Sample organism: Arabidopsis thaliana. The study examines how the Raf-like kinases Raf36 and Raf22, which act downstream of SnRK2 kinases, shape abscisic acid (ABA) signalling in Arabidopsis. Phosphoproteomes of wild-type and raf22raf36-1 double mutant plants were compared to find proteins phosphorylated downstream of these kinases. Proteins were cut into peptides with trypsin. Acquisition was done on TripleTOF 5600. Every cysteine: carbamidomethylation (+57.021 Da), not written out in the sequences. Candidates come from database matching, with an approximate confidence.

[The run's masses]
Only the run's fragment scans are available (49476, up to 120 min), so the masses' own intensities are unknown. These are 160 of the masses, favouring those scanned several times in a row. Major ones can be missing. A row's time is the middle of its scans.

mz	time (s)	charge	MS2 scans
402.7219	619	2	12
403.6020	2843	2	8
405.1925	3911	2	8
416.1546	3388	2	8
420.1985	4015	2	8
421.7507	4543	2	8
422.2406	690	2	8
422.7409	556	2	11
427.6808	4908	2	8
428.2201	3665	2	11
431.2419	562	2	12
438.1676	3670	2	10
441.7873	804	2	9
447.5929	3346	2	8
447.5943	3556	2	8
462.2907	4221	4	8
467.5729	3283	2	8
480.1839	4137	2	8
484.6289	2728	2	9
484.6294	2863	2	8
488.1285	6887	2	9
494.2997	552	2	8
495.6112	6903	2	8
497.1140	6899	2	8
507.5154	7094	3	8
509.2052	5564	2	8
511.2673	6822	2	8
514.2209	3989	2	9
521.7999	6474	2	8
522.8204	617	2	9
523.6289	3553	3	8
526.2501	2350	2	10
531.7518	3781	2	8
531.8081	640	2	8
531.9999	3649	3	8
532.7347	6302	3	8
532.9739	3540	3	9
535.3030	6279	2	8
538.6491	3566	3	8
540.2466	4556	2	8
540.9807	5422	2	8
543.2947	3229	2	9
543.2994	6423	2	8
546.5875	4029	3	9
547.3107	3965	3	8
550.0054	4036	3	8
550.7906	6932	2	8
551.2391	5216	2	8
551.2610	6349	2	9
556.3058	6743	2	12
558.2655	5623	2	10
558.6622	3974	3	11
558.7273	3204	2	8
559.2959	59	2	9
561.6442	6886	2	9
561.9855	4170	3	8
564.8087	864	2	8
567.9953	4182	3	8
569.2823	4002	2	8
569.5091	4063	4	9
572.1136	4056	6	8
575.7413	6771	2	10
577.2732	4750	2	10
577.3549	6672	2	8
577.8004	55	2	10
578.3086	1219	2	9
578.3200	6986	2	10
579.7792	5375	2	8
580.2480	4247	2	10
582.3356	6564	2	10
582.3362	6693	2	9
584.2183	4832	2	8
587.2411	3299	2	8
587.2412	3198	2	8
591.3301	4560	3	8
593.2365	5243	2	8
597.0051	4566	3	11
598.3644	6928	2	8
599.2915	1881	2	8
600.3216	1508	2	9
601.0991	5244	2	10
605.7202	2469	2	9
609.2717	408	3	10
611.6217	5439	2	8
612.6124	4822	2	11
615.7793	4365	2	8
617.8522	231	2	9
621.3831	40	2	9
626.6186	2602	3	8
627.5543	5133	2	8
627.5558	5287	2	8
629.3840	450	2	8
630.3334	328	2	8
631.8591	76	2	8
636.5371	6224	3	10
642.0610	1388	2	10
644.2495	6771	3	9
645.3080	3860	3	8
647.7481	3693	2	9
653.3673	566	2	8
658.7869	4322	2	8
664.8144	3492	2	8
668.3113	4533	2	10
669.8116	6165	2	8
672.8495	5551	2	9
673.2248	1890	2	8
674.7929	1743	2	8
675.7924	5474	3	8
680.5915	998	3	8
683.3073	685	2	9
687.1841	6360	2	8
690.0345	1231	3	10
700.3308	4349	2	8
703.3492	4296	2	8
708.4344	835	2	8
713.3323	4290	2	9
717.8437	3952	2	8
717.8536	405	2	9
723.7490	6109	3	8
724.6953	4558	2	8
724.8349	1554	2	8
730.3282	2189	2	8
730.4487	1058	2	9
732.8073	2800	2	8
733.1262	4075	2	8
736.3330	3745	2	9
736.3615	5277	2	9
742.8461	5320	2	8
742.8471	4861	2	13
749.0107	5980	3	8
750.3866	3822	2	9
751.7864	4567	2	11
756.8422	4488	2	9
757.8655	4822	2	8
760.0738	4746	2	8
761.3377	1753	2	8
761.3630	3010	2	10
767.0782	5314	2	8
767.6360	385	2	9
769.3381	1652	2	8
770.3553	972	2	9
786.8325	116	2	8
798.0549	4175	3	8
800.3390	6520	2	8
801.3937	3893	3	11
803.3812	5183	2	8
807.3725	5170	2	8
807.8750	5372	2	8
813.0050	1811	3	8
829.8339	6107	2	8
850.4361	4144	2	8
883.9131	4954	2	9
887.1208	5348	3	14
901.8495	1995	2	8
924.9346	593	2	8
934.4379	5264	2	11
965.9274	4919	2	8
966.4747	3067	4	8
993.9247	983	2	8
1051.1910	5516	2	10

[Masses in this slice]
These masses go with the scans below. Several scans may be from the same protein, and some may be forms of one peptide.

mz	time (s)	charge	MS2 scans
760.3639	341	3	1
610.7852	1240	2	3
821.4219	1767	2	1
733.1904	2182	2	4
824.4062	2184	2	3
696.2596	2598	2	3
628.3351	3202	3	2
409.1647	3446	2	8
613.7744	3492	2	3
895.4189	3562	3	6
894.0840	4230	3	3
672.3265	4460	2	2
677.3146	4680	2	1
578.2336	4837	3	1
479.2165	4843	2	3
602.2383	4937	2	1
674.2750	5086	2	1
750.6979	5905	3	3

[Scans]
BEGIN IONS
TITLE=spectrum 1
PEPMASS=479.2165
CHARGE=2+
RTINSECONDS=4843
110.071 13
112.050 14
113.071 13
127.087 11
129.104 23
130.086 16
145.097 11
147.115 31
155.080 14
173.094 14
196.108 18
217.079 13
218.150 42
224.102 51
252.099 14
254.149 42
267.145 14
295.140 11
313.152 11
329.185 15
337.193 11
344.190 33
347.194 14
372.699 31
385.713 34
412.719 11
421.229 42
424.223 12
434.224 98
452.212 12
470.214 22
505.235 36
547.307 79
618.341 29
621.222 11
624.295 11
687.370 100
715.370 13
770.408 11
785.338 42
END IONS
Ranked matches:
  ATS(ph)ALSEAK 99%
Source protein: Expressed protein (At2g30930, O80858)
Matched peaks: 147.115 -> y1; 218.150 -> y2; 347.194 -> y3; 434.224 -> y4; 547.307 -> y5; 618.341 -> y6; 785.338 -> y7; 173.094 -> b2; 129.104 -> y1-H2O; 130.086 -> y1-NH3; 329.185 -> y3-H2O; 687.370 -> y7-H3PO4; 344.190 -> y7-H3PO4^2+; 155.080 -> b2-H2O; 313.152 -> b4-H3PO4; 145.097 -> a2; 470.214 -> parent-H2O^2+

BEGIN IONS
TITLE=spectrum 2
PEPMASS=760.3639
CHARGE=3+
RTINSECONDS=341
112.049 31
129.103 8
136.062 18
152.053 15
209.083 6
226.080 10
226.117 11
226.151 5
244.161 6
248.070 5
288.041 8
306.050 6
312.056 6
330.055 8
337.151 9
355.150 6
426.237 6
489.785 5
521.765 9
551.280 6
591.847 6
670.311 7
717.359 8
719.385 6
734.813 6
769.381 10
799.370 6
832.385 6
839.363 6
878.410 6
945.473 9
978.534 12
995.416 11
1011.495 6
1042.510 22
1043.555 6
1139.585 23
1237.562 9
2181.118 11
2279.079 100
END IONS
Ranked matches:
  S(ph)RLSDEVQNKPPEQVTM(ox)PK 45%
  SRLS(ph)DEVQNKPPEQVTM(ox)PK 45%
Same sequence; the site is what is uncertain.
Source protein: Calcium-dependent protein kinase 1 (CPK1, Q06850)
Matched peaks, assuming the first: 244.161 -> y2; 719.385 -> y6; 945.473 -> y8; 1042.510 -> y9; 521.765 -> y9^2+; 995.416 -> b8; 1237.562 -> b10; 129.103 -> y1-H2O; 670.311 -> b6-H3PO4; 769.381 -> b7-H3PO4; 1011.495 -> b9-H3PO4; 1139.585 -> b10-H3PO4; 2279.079 -> parent; 551.280 -> int(PPEQV)

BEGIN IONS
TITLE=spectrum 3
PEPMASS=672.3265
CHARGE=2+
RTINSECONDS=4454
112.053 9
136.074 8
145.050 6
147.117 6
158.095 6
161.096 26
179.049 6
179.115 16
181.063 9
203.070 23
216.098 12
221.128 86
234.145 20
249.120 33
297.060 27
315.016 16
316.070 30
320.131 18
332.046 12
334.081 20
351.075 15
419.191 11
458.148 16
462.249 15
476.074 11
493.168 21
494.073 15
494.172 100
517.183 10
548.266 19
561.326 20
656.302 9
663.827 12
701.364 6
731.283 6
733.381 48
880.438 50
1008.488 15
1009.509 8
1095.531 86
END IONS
Ranked matches:
  TFSQFGDVIDSK 99%
Source protein: Glycine-rich RNA-binding protein 8 (RBG8, Q03251)
Matched peaks: 234.145 -> y2; 462.249 -> y4; 561.326 -> y5; 733.381 -> y7; 880.438 -> y8; 1008.488 -> y9; 1095.531 -> y10; 548.266 -> y10^2+; 249.120 -> b2; 221.128 -> a2; 663.827 -> parent-NH3^2+; 216.098 -> int(SQ); 419.191 -> int(FGDV)

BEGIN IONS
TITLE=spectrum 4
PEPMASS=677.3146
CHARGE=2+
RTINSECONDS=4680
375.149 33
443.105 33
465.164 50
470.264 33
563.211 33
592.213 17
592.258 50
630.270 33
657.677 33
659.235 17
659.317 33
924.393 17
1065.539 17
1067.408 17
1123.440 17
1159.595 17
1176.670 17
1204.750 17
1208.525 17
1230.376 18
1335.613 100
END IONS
Ranked matches: unidentified

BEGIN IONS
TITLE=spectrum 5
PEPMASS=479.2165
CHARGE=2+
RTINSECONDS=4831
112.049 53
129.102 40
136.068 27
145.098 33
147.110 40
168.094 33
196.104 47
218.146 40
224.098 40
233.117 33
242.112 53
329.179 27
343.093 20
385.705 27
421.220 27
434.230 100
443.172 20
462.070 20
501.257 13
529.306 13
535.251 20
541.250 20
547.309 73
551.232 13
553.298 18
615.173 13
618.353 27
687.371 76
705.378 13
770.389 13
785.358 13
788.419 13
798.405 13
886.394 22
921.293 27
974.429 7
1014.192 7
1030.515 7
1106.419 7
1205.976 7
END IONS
Same precursor as scan 1 and at about the same time. A modification may sit on another residue here, which would move the fragments between the two sites. Shared peaks include scan 1's y1, y2, y4, y5 and y6.
Ranked matches:
  AT(ph)SALSEAK 85%
  ATS(ph)ALSEAK 15%
Same sequence; the site is what is uncertain.
Source protein: Expressed protein (At2g30930, O80858)
Matched peaks, assuming the first: 147.110 -> y1; 218.146 -> y2; 434.230 -> y4; 547.309 -> y5; 618.353 -> y6; 705.378 -> y7; 886.394 -> y8; 129.102 -> y1-H2O; 329.179 -> y3-H2O; 529.306 -> y5-H2O; 687.371 -> y7-H2O; 788.419 -> y8-H3PO4; 242.112 -> b3-H3PO4

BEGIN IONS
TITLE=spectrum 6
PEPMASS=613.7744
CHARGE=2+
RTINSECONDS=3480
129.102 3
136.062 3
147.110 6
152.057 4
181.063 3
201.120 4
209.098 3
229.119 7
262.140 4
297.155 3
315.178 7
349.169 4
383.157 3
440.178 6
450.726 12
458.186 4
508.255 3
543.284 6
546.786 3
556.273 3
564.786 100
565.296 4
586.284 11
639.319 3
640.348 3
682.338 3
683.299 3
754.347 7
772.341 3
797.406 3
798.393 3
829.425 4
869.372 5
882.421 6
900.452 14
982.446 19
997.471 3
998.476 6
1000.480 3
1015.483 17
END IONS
Ranked matches:
  LDASRPAS(ph)SDK 65%
  LDASRPASS(ph)DK 30%
Same sequence; the site is what is uncertain.
Source protein: Ubiquitin carboxyl-terminal hydrolase 24 (UBP24, Q9FPS3)
Matched peaks, assuming the first: 147.110 -> y1; 262.140 -> y2; 349.169 -> y3; 229.119 -> b2; 543.284 -> b5; 640.348 -> b6; 129.102 -> y1-H2O; 586.284 -> y6-H3PO4; 829.425 -> y8-H3PO4; 900.452 -> y9-H3PO4; 450.726 -> y9-H3PO4^2+; 1015.483 -> y10-H3PO4; 982.446 -> b10-H3PO4; 201.120 -> a2; 564.786 -> parent-H3PO4^2+; 315.178 -> int(ASR)

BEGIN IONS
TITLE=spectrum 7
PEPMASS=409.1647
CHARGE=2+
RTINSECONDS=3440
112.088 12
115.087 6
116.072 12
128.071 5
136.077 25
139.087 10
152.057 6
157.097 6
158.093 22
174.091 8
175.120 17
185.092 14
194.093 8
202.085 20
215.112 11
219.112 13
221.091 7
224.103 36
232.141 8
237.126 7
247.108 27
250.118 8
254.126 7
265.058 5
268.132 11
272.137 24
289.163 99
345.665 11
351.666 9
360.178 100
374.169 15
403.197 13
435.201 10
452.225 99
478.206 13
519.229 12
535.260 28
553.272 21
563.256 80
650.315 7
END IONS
Ranked matches:
  S(ph)PTYGGR 98%
Source protein: Serine/arginine-rich splicing factor RSZ22A (RSZ22A, Q9SJA6)
Matched peaks: 175.120 -> y1; 232.141 -> y2; 289.163 -> y3; 452.225 -> y4; 553.272 -> y5; 650.315 -> y6; 265.058 -> b2; 158.093 -> y1-NH3; 215.112 -> y2-NH3; 272.137 -> y3-NH3; 435.201 -> y4-NH3; 535.260 -> y5-H2O; 268.132 -> b3-H3PO4; 360.178 -> parent-H3PO4^2+; 221.091 -> int(YG); 112.088 -> Imm-R-NH3; 136.077 -> Imm-Y

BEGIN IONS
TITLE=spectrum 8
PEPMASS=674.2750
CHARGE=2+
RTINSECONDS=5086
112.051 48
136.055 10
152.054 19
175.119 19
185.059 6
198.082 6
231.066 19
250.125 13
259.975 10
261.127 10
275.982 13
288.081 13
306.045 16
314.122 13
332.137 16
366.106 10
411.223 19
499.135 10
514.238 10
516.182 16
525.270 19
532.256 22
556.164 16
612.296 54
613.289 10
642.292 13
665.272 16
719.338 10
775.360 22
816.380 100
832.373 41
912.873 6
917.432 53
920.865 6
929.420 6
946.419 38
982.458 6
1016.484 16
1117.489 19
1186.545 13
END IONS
Ranked matches:
  DDGNNGYSGGYTK 99%
Source protein: RGG repeats nuclear RNA binding protein A (RGGA, O23523)
Matched peaks: 411.223 -> y3; 525.270 -> y5; 612.296 -> y6; 775.360 -> y7; 832.373 -> y8; 946.419 -> y9; 1117.489 -> y11; 288.081 -> b3; 499.135 -> b5-NH3; 556.164 -> b6-NH3; 665.272 -> parent-H2O^2+

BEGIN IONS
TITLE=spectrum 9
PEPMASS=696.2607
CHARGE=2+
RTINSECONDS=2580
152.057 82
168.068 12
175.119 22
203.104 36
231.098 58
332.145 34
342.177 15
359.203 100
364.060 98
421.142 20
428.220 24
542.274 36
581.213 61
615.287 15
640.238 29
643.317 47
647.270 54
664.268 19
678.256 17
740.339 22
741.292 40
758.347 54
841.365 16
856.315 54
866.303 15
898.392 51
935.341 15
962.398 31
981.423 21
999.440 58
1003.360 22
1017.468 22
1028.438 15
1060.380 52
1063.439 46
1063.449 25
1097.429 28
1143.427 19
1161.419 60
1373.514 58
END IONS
Ranked matches:
  TETGM(ox)DTNS(ph)PSR 98%
Source protein: Low-temperature-induced 78 kDa protein (RD29A, Q06738)
Matched peaks: 175.119 -> y1; 359.203 -> y3; 640.238 -> y5; 741.292 -> y6; 856.315 -> y7; 1003.360 -> y8; 1060.380 -> y9; 1161.419 -> y10; 581.213 -> y10^2+; 231.098 -> b2; 332.145 -> b3; 866.303 -> b8; 342.177 -> y3-NH3; 428.220 -> y4-H3PO4; 542.274 -> y5-H3PO4; 643.317 -> y6-H3PO4; 758.347 -> y7-H3PO4; 962.398 -> y9-H3PO4; 1063.449 -> y10-H3PO4; 1097.429 -> y10-CH4SO; 1143.427 -> y10-H2O; 935.341 -> b9-H3PO4; 203.104 -> a2; 647.270 -> parent-H3PO4^2+

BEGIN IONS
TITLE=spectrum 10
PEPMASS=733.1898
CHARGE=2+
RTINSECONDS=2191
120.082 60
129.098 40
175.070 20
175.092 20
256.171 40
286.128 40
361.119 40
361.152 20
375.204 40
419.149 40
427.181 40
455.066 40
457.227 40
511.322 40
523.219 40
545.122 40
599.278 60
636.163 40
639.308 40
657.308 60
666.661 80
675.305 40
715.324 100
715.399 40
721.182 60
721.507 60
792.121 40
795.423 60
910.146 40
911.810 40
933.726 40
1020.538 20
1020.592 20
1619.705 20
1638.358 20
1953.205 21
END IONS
Ranked matches: unknown

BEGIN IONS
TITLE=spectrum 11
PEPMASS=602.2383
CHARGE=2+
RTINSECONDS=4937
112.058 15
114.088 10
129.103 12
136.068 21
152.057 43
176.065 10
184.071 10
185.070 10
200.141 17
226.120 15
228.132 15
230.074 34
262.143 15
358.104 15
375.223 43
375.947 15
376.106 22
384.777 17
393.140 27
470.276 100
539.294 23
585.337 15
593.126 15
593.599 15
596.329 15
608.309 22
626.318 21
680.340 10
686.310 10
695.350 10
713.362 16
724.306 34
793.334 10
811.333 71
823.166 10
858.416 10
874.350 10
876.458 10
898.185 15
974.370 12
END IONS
Ranked matches:
  NDYSSS(ph)PPTR 95%
Source protein: Chorismate synthase (CBE1, Q56YR0)
Matched peaks: 470.276 -> y4; 724.306 -> y6; 811.333 -> y7; 230.074 -> b2; 393.140 -> b3; 539.294 -> y5-H3PO4; 626.318 -> y6-H3PO4; 713.362 -> y7-H3PO4; 793.334 -> y7-H2O; 376.106 -> b3-NH3

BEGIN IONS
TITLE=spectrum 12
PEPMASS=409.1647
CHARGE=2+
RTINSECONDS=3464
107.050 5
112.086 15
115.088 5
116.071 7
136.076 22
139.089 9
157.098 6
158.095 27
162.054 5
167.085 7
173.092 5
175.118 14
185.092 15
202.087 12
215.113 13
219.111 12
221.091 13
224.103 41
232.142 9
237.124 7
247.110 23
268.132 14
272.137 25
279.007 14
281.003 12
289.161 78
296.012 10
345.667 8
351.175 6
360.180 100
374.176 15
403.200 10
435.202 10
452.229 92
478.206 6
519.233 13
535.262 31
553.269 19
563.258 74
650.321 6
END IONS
The same precursor as scan 7 and at about the same time. The peaks in common include scan 7's y1, y2, y3, y4, y5 and y6.
Ranked matches:
  S(ph)PTYGGR 99%
Source protein: Serine/arginine-rich splicing factor RSZ22A (RSZ22A, Q9SJA6)
Matched peaks: 175.118 -> y1; 232.142 -> y2; 289.161 -> y3; 452.229 -> y4; 553.269 -> y5; 650.321 -> y6; 158.095 -> y1-NH3; 215.113 -> y2-NH3; 272.137 -> y3-NH3; 435.202 -> y4-NH3; 535.262 -> y5-H2O; 268.132 -> b3-H3PO4; 360.180 -> parent-H3PO4^2+; 221.091 -> int(YG); 112.086 -> Imm-R-NH3; 136.076 -> Imm-Y

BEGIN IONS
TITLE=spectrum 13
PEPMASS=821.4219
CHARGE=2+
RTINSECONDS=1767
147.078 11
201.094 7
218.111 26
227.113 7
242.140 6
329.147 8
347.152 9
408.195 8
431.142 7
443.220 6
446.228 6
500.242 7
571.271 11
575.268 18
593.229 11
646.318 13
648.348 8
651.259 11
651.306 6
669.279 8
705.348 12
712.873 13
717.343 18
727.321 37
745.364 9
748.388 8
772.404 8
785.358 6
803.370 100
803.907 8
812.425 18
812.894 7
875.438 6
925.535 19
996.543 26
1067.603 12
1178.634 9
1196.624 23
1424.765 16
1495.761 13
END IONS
Ranked matches:
  GQGSIQQLLAAEVEAQ 99%
Source protein: V-type proton ATPase subunit G1 (VHA-G1, O82628)
Matched peaks: 147.078 -> y1; 218.111 -> y2; 347.152 -> y3; 446.228 -> y4; 575.268 -> y5; 717.343 -> y7; 443.220 -> b5; 812.425 -> b8; 996.543 -> b10; 1067.603 -> b11; 1196.624 -> b12; 1424.765 -> b14; 1495.761 -> b15; 329.147 -> y3-H2O; 1178.634 -> b12-H2O

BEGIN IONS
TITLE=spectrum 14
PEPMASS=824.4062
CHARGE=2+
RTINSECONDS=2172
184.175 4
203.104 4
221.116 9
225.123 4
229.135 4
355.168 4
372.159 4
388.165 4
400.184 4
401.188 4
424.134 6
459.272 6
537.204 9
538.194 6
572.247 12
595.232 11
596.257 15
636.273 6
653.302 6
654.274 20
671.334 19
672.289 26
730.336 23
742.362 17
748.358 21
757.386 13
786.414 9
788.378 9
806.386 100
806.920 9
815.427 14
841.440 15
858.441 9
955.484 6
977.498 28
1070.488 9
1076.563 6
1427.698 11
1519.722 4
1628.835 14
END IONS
Ranked matches:
  DDVELVAVNDPFITT 99%
Source protein: Glyceraldehyde-3-phosphate dehydrogenase GAPC2, cytosolic (GAPC2, Q9FX54) (or a close relative)
Matched peaks: 221.116 -> y2; 977.498 -> y9; 1076.563 -> y10; 572.247 -> b5; 671.334 -> b6; 742.362 -> b7; 841.440 -> b8; 955.484 -> b9; 1070.488 -> b10; 1427.698 -> b13; 203.104 -> y2-H2O; 653.302 -> b6-H2O; 400.184 -> int(AVND)

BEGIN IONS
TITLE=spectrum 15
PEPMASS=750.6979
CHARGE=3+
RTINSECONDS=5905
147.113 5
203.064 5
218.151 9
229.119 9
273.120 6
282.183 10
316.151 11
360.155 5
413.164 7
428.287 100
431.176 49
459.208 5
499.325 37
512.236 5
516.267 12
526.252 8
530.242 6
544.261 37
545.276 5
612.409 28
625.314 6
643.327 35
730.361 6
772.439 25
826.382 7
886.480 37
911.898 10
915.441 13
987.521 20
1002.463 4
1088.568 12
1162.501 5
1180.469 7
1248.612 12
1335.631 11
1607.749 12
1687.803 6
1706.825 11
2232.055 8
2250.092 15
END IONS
Ranked matches:
  SDLDIVSNASCTTNCLAPLAK 99%
Source protein: Glyceraldehyde-3-phosphate dehydrogenase GAPC2, cytosolic (GAPC2, Q9FX54) (or a close relative)
Matched peaks: 147.113 -> y1; 218.151 -> y2; 428.287 -> y4; 499.325 -> y5; 612.409 -> y6; 772.439 -> y7; 886.480 -> y8; 987.521 -> y9; 1088.568 -> y10; 1248.612 -> y11; 1335.631 -> y12; 1607.749 -> y15; 1706.825 -> y16; 203.064 -> b2; 316.151 -> b3; 431.176 -> b4; 544.261 -> b5; 643.327 -> b6; 730.361 -> b7; 915.441 -> b9; 1002.463 -> b10; 1162.501 -> b11; 413.164 -> b4-H2O; 526.252 -> b5-H2O; 625.314 -> b6-H2O; 826.382 -> b8-H2O; 516.267 -> a5; 229.119 -> int(DL); 273.120 -> int(SNA); 282.183 -> int(LAP)

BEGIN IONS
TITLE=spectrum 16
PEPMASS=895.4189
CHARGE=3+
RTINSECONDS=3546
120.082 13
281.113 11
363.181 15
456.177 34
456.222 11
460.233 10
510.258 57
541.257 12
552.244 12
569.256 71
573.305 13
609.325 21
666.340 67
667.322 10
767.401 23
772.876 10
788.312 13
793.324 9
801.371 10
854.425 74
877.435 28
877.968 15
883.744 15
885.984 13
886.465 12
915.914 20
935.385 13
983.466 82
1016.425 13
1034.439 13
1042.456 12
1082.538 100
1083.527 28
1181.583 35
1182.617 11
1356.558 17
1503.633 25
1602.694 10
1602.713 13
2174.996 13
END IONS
Ranked matches:
  NPEDIPW(kyn)GEAGADFVVESTGVFTDK 85%
  other 15%
Source protein: Glyceraldehyde-3-phosphate dehydrogenase GAPC2, cytosolic (GAPC2, Q9FX54)
Matched peaks: 363.181 -> y3; 510.258 -> y4; 609.325 -> y5; 666.340 -> y6; 767.401 -> y7; 854.425 -> y8; 983.466 -> y9; 1082.538 -> y10; 1181.583 -> y11; 456.177 -> b4; 569.256 -> b5; 1042.456 -> b9; 1356.558 -> b13; 1503.633 -> b14; 1602.713 -> b15; 2174.996 -> b21; 877.435 -> y17-H2O^2+; 120.082 -> Imm-F

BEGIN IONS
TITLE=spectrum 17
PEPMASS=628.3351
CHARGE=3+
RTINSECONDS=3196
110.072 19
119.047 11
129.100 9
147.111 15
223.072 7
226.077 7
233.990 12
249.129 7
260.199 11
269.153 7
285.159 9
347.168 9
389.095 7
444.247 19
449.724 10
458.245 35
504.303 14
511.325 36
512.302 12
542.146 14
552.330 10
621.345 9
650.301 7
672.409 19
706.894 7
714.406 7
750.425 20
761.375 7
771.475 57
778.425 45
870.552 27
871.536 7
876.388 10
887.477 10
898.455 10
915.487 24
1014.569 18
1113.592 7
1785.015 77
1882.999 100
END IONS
Ranked matches:
  NS(ph)LRVPEHVVQNGIIK 99%
Source protein: Ubiquitin carboxyl-terminal hydrolase 24 (UBP24, Q9FPS3)
Matched peaks: 147.111 -> y1; 260.199 -> y2; 672.409 -> y6; 771.475 -> y7; 870.552 -> y8; 504.303 -> y9^2+; 650.301 -> b5; 876.388 -> b7; 552.330 -> b5-H3PO4; 778.425 -> b7-H3PO4; 915.487 -> b8-H3PO4; 458.245 -> b8-H3PO4^2+; 621.345 -> b11-H3PO4^2+; 1882.999 -> parent; 110.072 -> Imm-H

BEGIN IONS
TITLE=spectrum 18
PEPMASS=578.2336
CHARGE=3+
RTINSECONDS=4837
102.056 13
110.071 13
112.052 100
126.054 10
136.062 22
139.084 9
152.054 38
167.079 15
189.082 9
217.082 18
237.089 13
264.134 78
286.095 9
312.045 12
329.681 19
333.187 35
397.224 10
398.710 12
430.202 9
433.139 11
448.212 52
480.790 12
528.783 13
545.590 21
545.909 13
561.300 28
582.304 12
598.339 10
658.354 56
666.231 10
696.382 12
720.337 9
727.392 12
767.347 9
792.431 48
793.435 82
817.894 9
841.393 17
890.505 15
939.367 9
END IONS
Ranked matches:
  SEM(ox)SQSQNS(ph)PIDTGR 70%
  SEM(ox)SQS(ph)QNSPIDTGR 10%
  SEM(ox)S(ph)QSQNSPIDTGR 10%
Same sequence; the site is what is uncertain.
Source protein: HEAT repeat-containing protein (ESP4, Q9M033)
Matched peaks, assuming the first: 333.187 -> y3; 448.212 -> y4; 561.300 -> y5; 658.354 -> y6; 329.681 -> y6^2+; 217.082 -> b2; 666.231 -> b6; 430.202 -> y4-H2O; 433.139 -> b4-H2O; 102.056 -> Imm-E

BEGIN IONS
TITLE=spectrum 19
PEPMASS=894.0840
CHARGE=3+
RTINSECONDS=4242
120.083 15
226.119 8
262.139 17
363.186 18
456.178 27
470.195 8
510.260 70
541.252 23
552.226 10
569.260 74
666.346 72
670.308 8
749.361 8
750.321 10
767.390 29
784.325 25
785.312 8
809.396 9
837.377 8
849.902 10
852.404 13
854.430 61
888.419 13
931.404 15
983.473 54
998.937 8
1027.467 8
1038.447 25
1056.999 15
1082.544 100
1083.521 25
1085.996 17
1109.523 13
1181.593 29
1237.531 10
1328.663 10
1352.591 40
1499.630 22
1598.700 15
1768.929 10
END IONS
Compared with scan 16, the neutral mass is about 4.00 Da lighter. The peaks in common include that scan's y3, y4, y6, y7, y8, y9, y10 and y11. Moved by the same mass: scan 16's b9 to 1038.447, b14 to 1499.630, b15 to 1598.700.
Ranked matches:
  NPEDIPWGEAGADFVVESTGVFTDK 99%
Source protein: Glyceraldehyde-3-phosphate dehydrogenase GAPC2, cytosolic (GAPC2, Q9FX54)
Matched peaks: 262.139 -> y2; 363.186 -> y3; 510.260 -> y4; 666.346 -> y6; 767.390 -> y7; 854.430 -> y8; 983.473 -> y9; 1082.544 -> y10; 1181.593 -> y11; 1328.663 -> y12; 456.178 -> b4; 569.260 -> b5; 852.404 -> b7; 1038.447 -> b9; 1237.531 -> b12; 1352.591 -> b13; 1499.630 -> b14; 1598.700 -> b15; 749.361 -> y14-NH3^2+; 552.226 -> b5-NH3; 888.419 -> parent-NH3^3+; 120.083 -> Imm-F

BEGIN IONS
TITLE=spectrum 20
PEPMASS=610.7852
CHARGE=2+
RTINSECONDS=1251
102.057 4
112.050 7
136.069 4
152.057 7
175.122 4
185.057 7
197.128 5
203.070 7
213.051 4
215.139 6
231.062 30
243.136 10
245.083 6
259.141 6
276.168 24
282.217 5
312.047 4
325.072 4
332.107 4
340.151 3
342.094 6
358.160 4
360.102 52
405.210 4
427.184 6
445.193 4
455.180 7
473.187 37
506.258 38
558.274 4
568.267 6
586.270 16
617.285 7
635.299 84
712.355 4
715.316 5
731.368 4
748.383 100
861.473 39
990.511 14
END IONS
Ranked matches:
  DDELLETETR 99%
Source protein: Uncharacterized protein At2g37660, chloroplastic (At2g37660, O80934)
Matched peaks: 175.122 -> y1; 276.168 -> y2; 405.210 -> y3; 506.258 -> y4; 635.299 -> y5; 748.383 -> y6; 861.473 -> y7; 990.511 -> y8; 231.062 -> b2; 360.102 -> b3; 473.187 -> b4; 586.270 -> b5; 715.316 -> b6; 259.141 -> y2-NH3; 617.285 -> y5-H2O; 731.368 -> y6-NH3; 213.051 -> b2-H2O; 342.094 -> b3-H2O; 455.180 -> b4-H2O; 568.267 -> b5-H2O; 203.070 -> a2; 332.107 -> a3; 445.193 -> a4; 215.139 -> int(EL-CO); 243.136 -> int(EL); 340.151 -> int(DEL-H2O); 358.160 -> int(DEL); 102.057 -> Imm-E

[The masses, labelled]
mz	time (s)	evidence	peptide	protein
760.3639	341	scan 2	S(ph)RLSDEVQNKPPEQVTM(ox)PK (site uncertain)	CPK1
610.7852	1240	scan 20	DDELLETETR	At2g37660
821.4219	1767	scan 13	GQGSIQQLLAAEVEAQ	VHA-G1
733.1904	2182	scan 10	unknown	-
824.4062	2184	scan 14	DDVELVAVNDPFITT	GAPC2 (or a close relative)
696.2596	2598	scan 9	TETGM(ox)DTNS(ph)PSR	RD29A
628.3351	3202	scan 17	NS(ph)LRVPEHVVQNGIIK	UBP24
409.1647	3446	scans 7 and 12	S(ph)PTYGGR	RSZ22A
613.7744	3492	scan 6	LDASRPAS(ph)SDK (site uncertain)	UBP24
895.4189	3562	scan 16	NPEDIPW(kyn)GEAGADFVVESTGVFTDK	GAPC2
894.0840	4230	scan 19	NPEDIPWGEAGADFVVESTGVFTDK	GAPC2
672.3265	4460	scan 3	TFSQFGDVIDSK	RBG8
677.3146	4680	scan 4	unknown	-
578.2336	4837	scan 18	SEM(ox)SQSQNS(ph)PIDTGR (site uncertain)	ESP4
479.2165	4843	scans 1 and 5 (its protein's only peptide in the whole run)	ATS(ph)ALSEAK	Expressed protein (O80858) (rests on one peptide)
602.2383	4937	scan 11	NDYSSS(ph)PPTR	CBE1
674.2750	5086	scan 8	DDGNNGYSGGYTK	RGGA
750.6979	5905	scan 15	SDLDIVSNASCTTNCLAPLAK	GAPC2 (or a close relative)

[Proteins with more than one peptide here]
- Scans 6 and 17: 2 peptides of Ubiquitin carboxyl-terminal hydrolase 24 (UBP24, Q9FPS3). These scans cover residues 78-88 and 100-115 of its 551 residues.
- Scans 14, 15, 16 and 19: 3 peptides of Glyceraldehyde-3-phosphate dehydrogenase GAPC2, cytosolic (GAPC2, Q9FX54). These scans cover residues 28-42, 85-109 and 146-166 of its 338 residues. 2 of the peptides could also come from a close relative.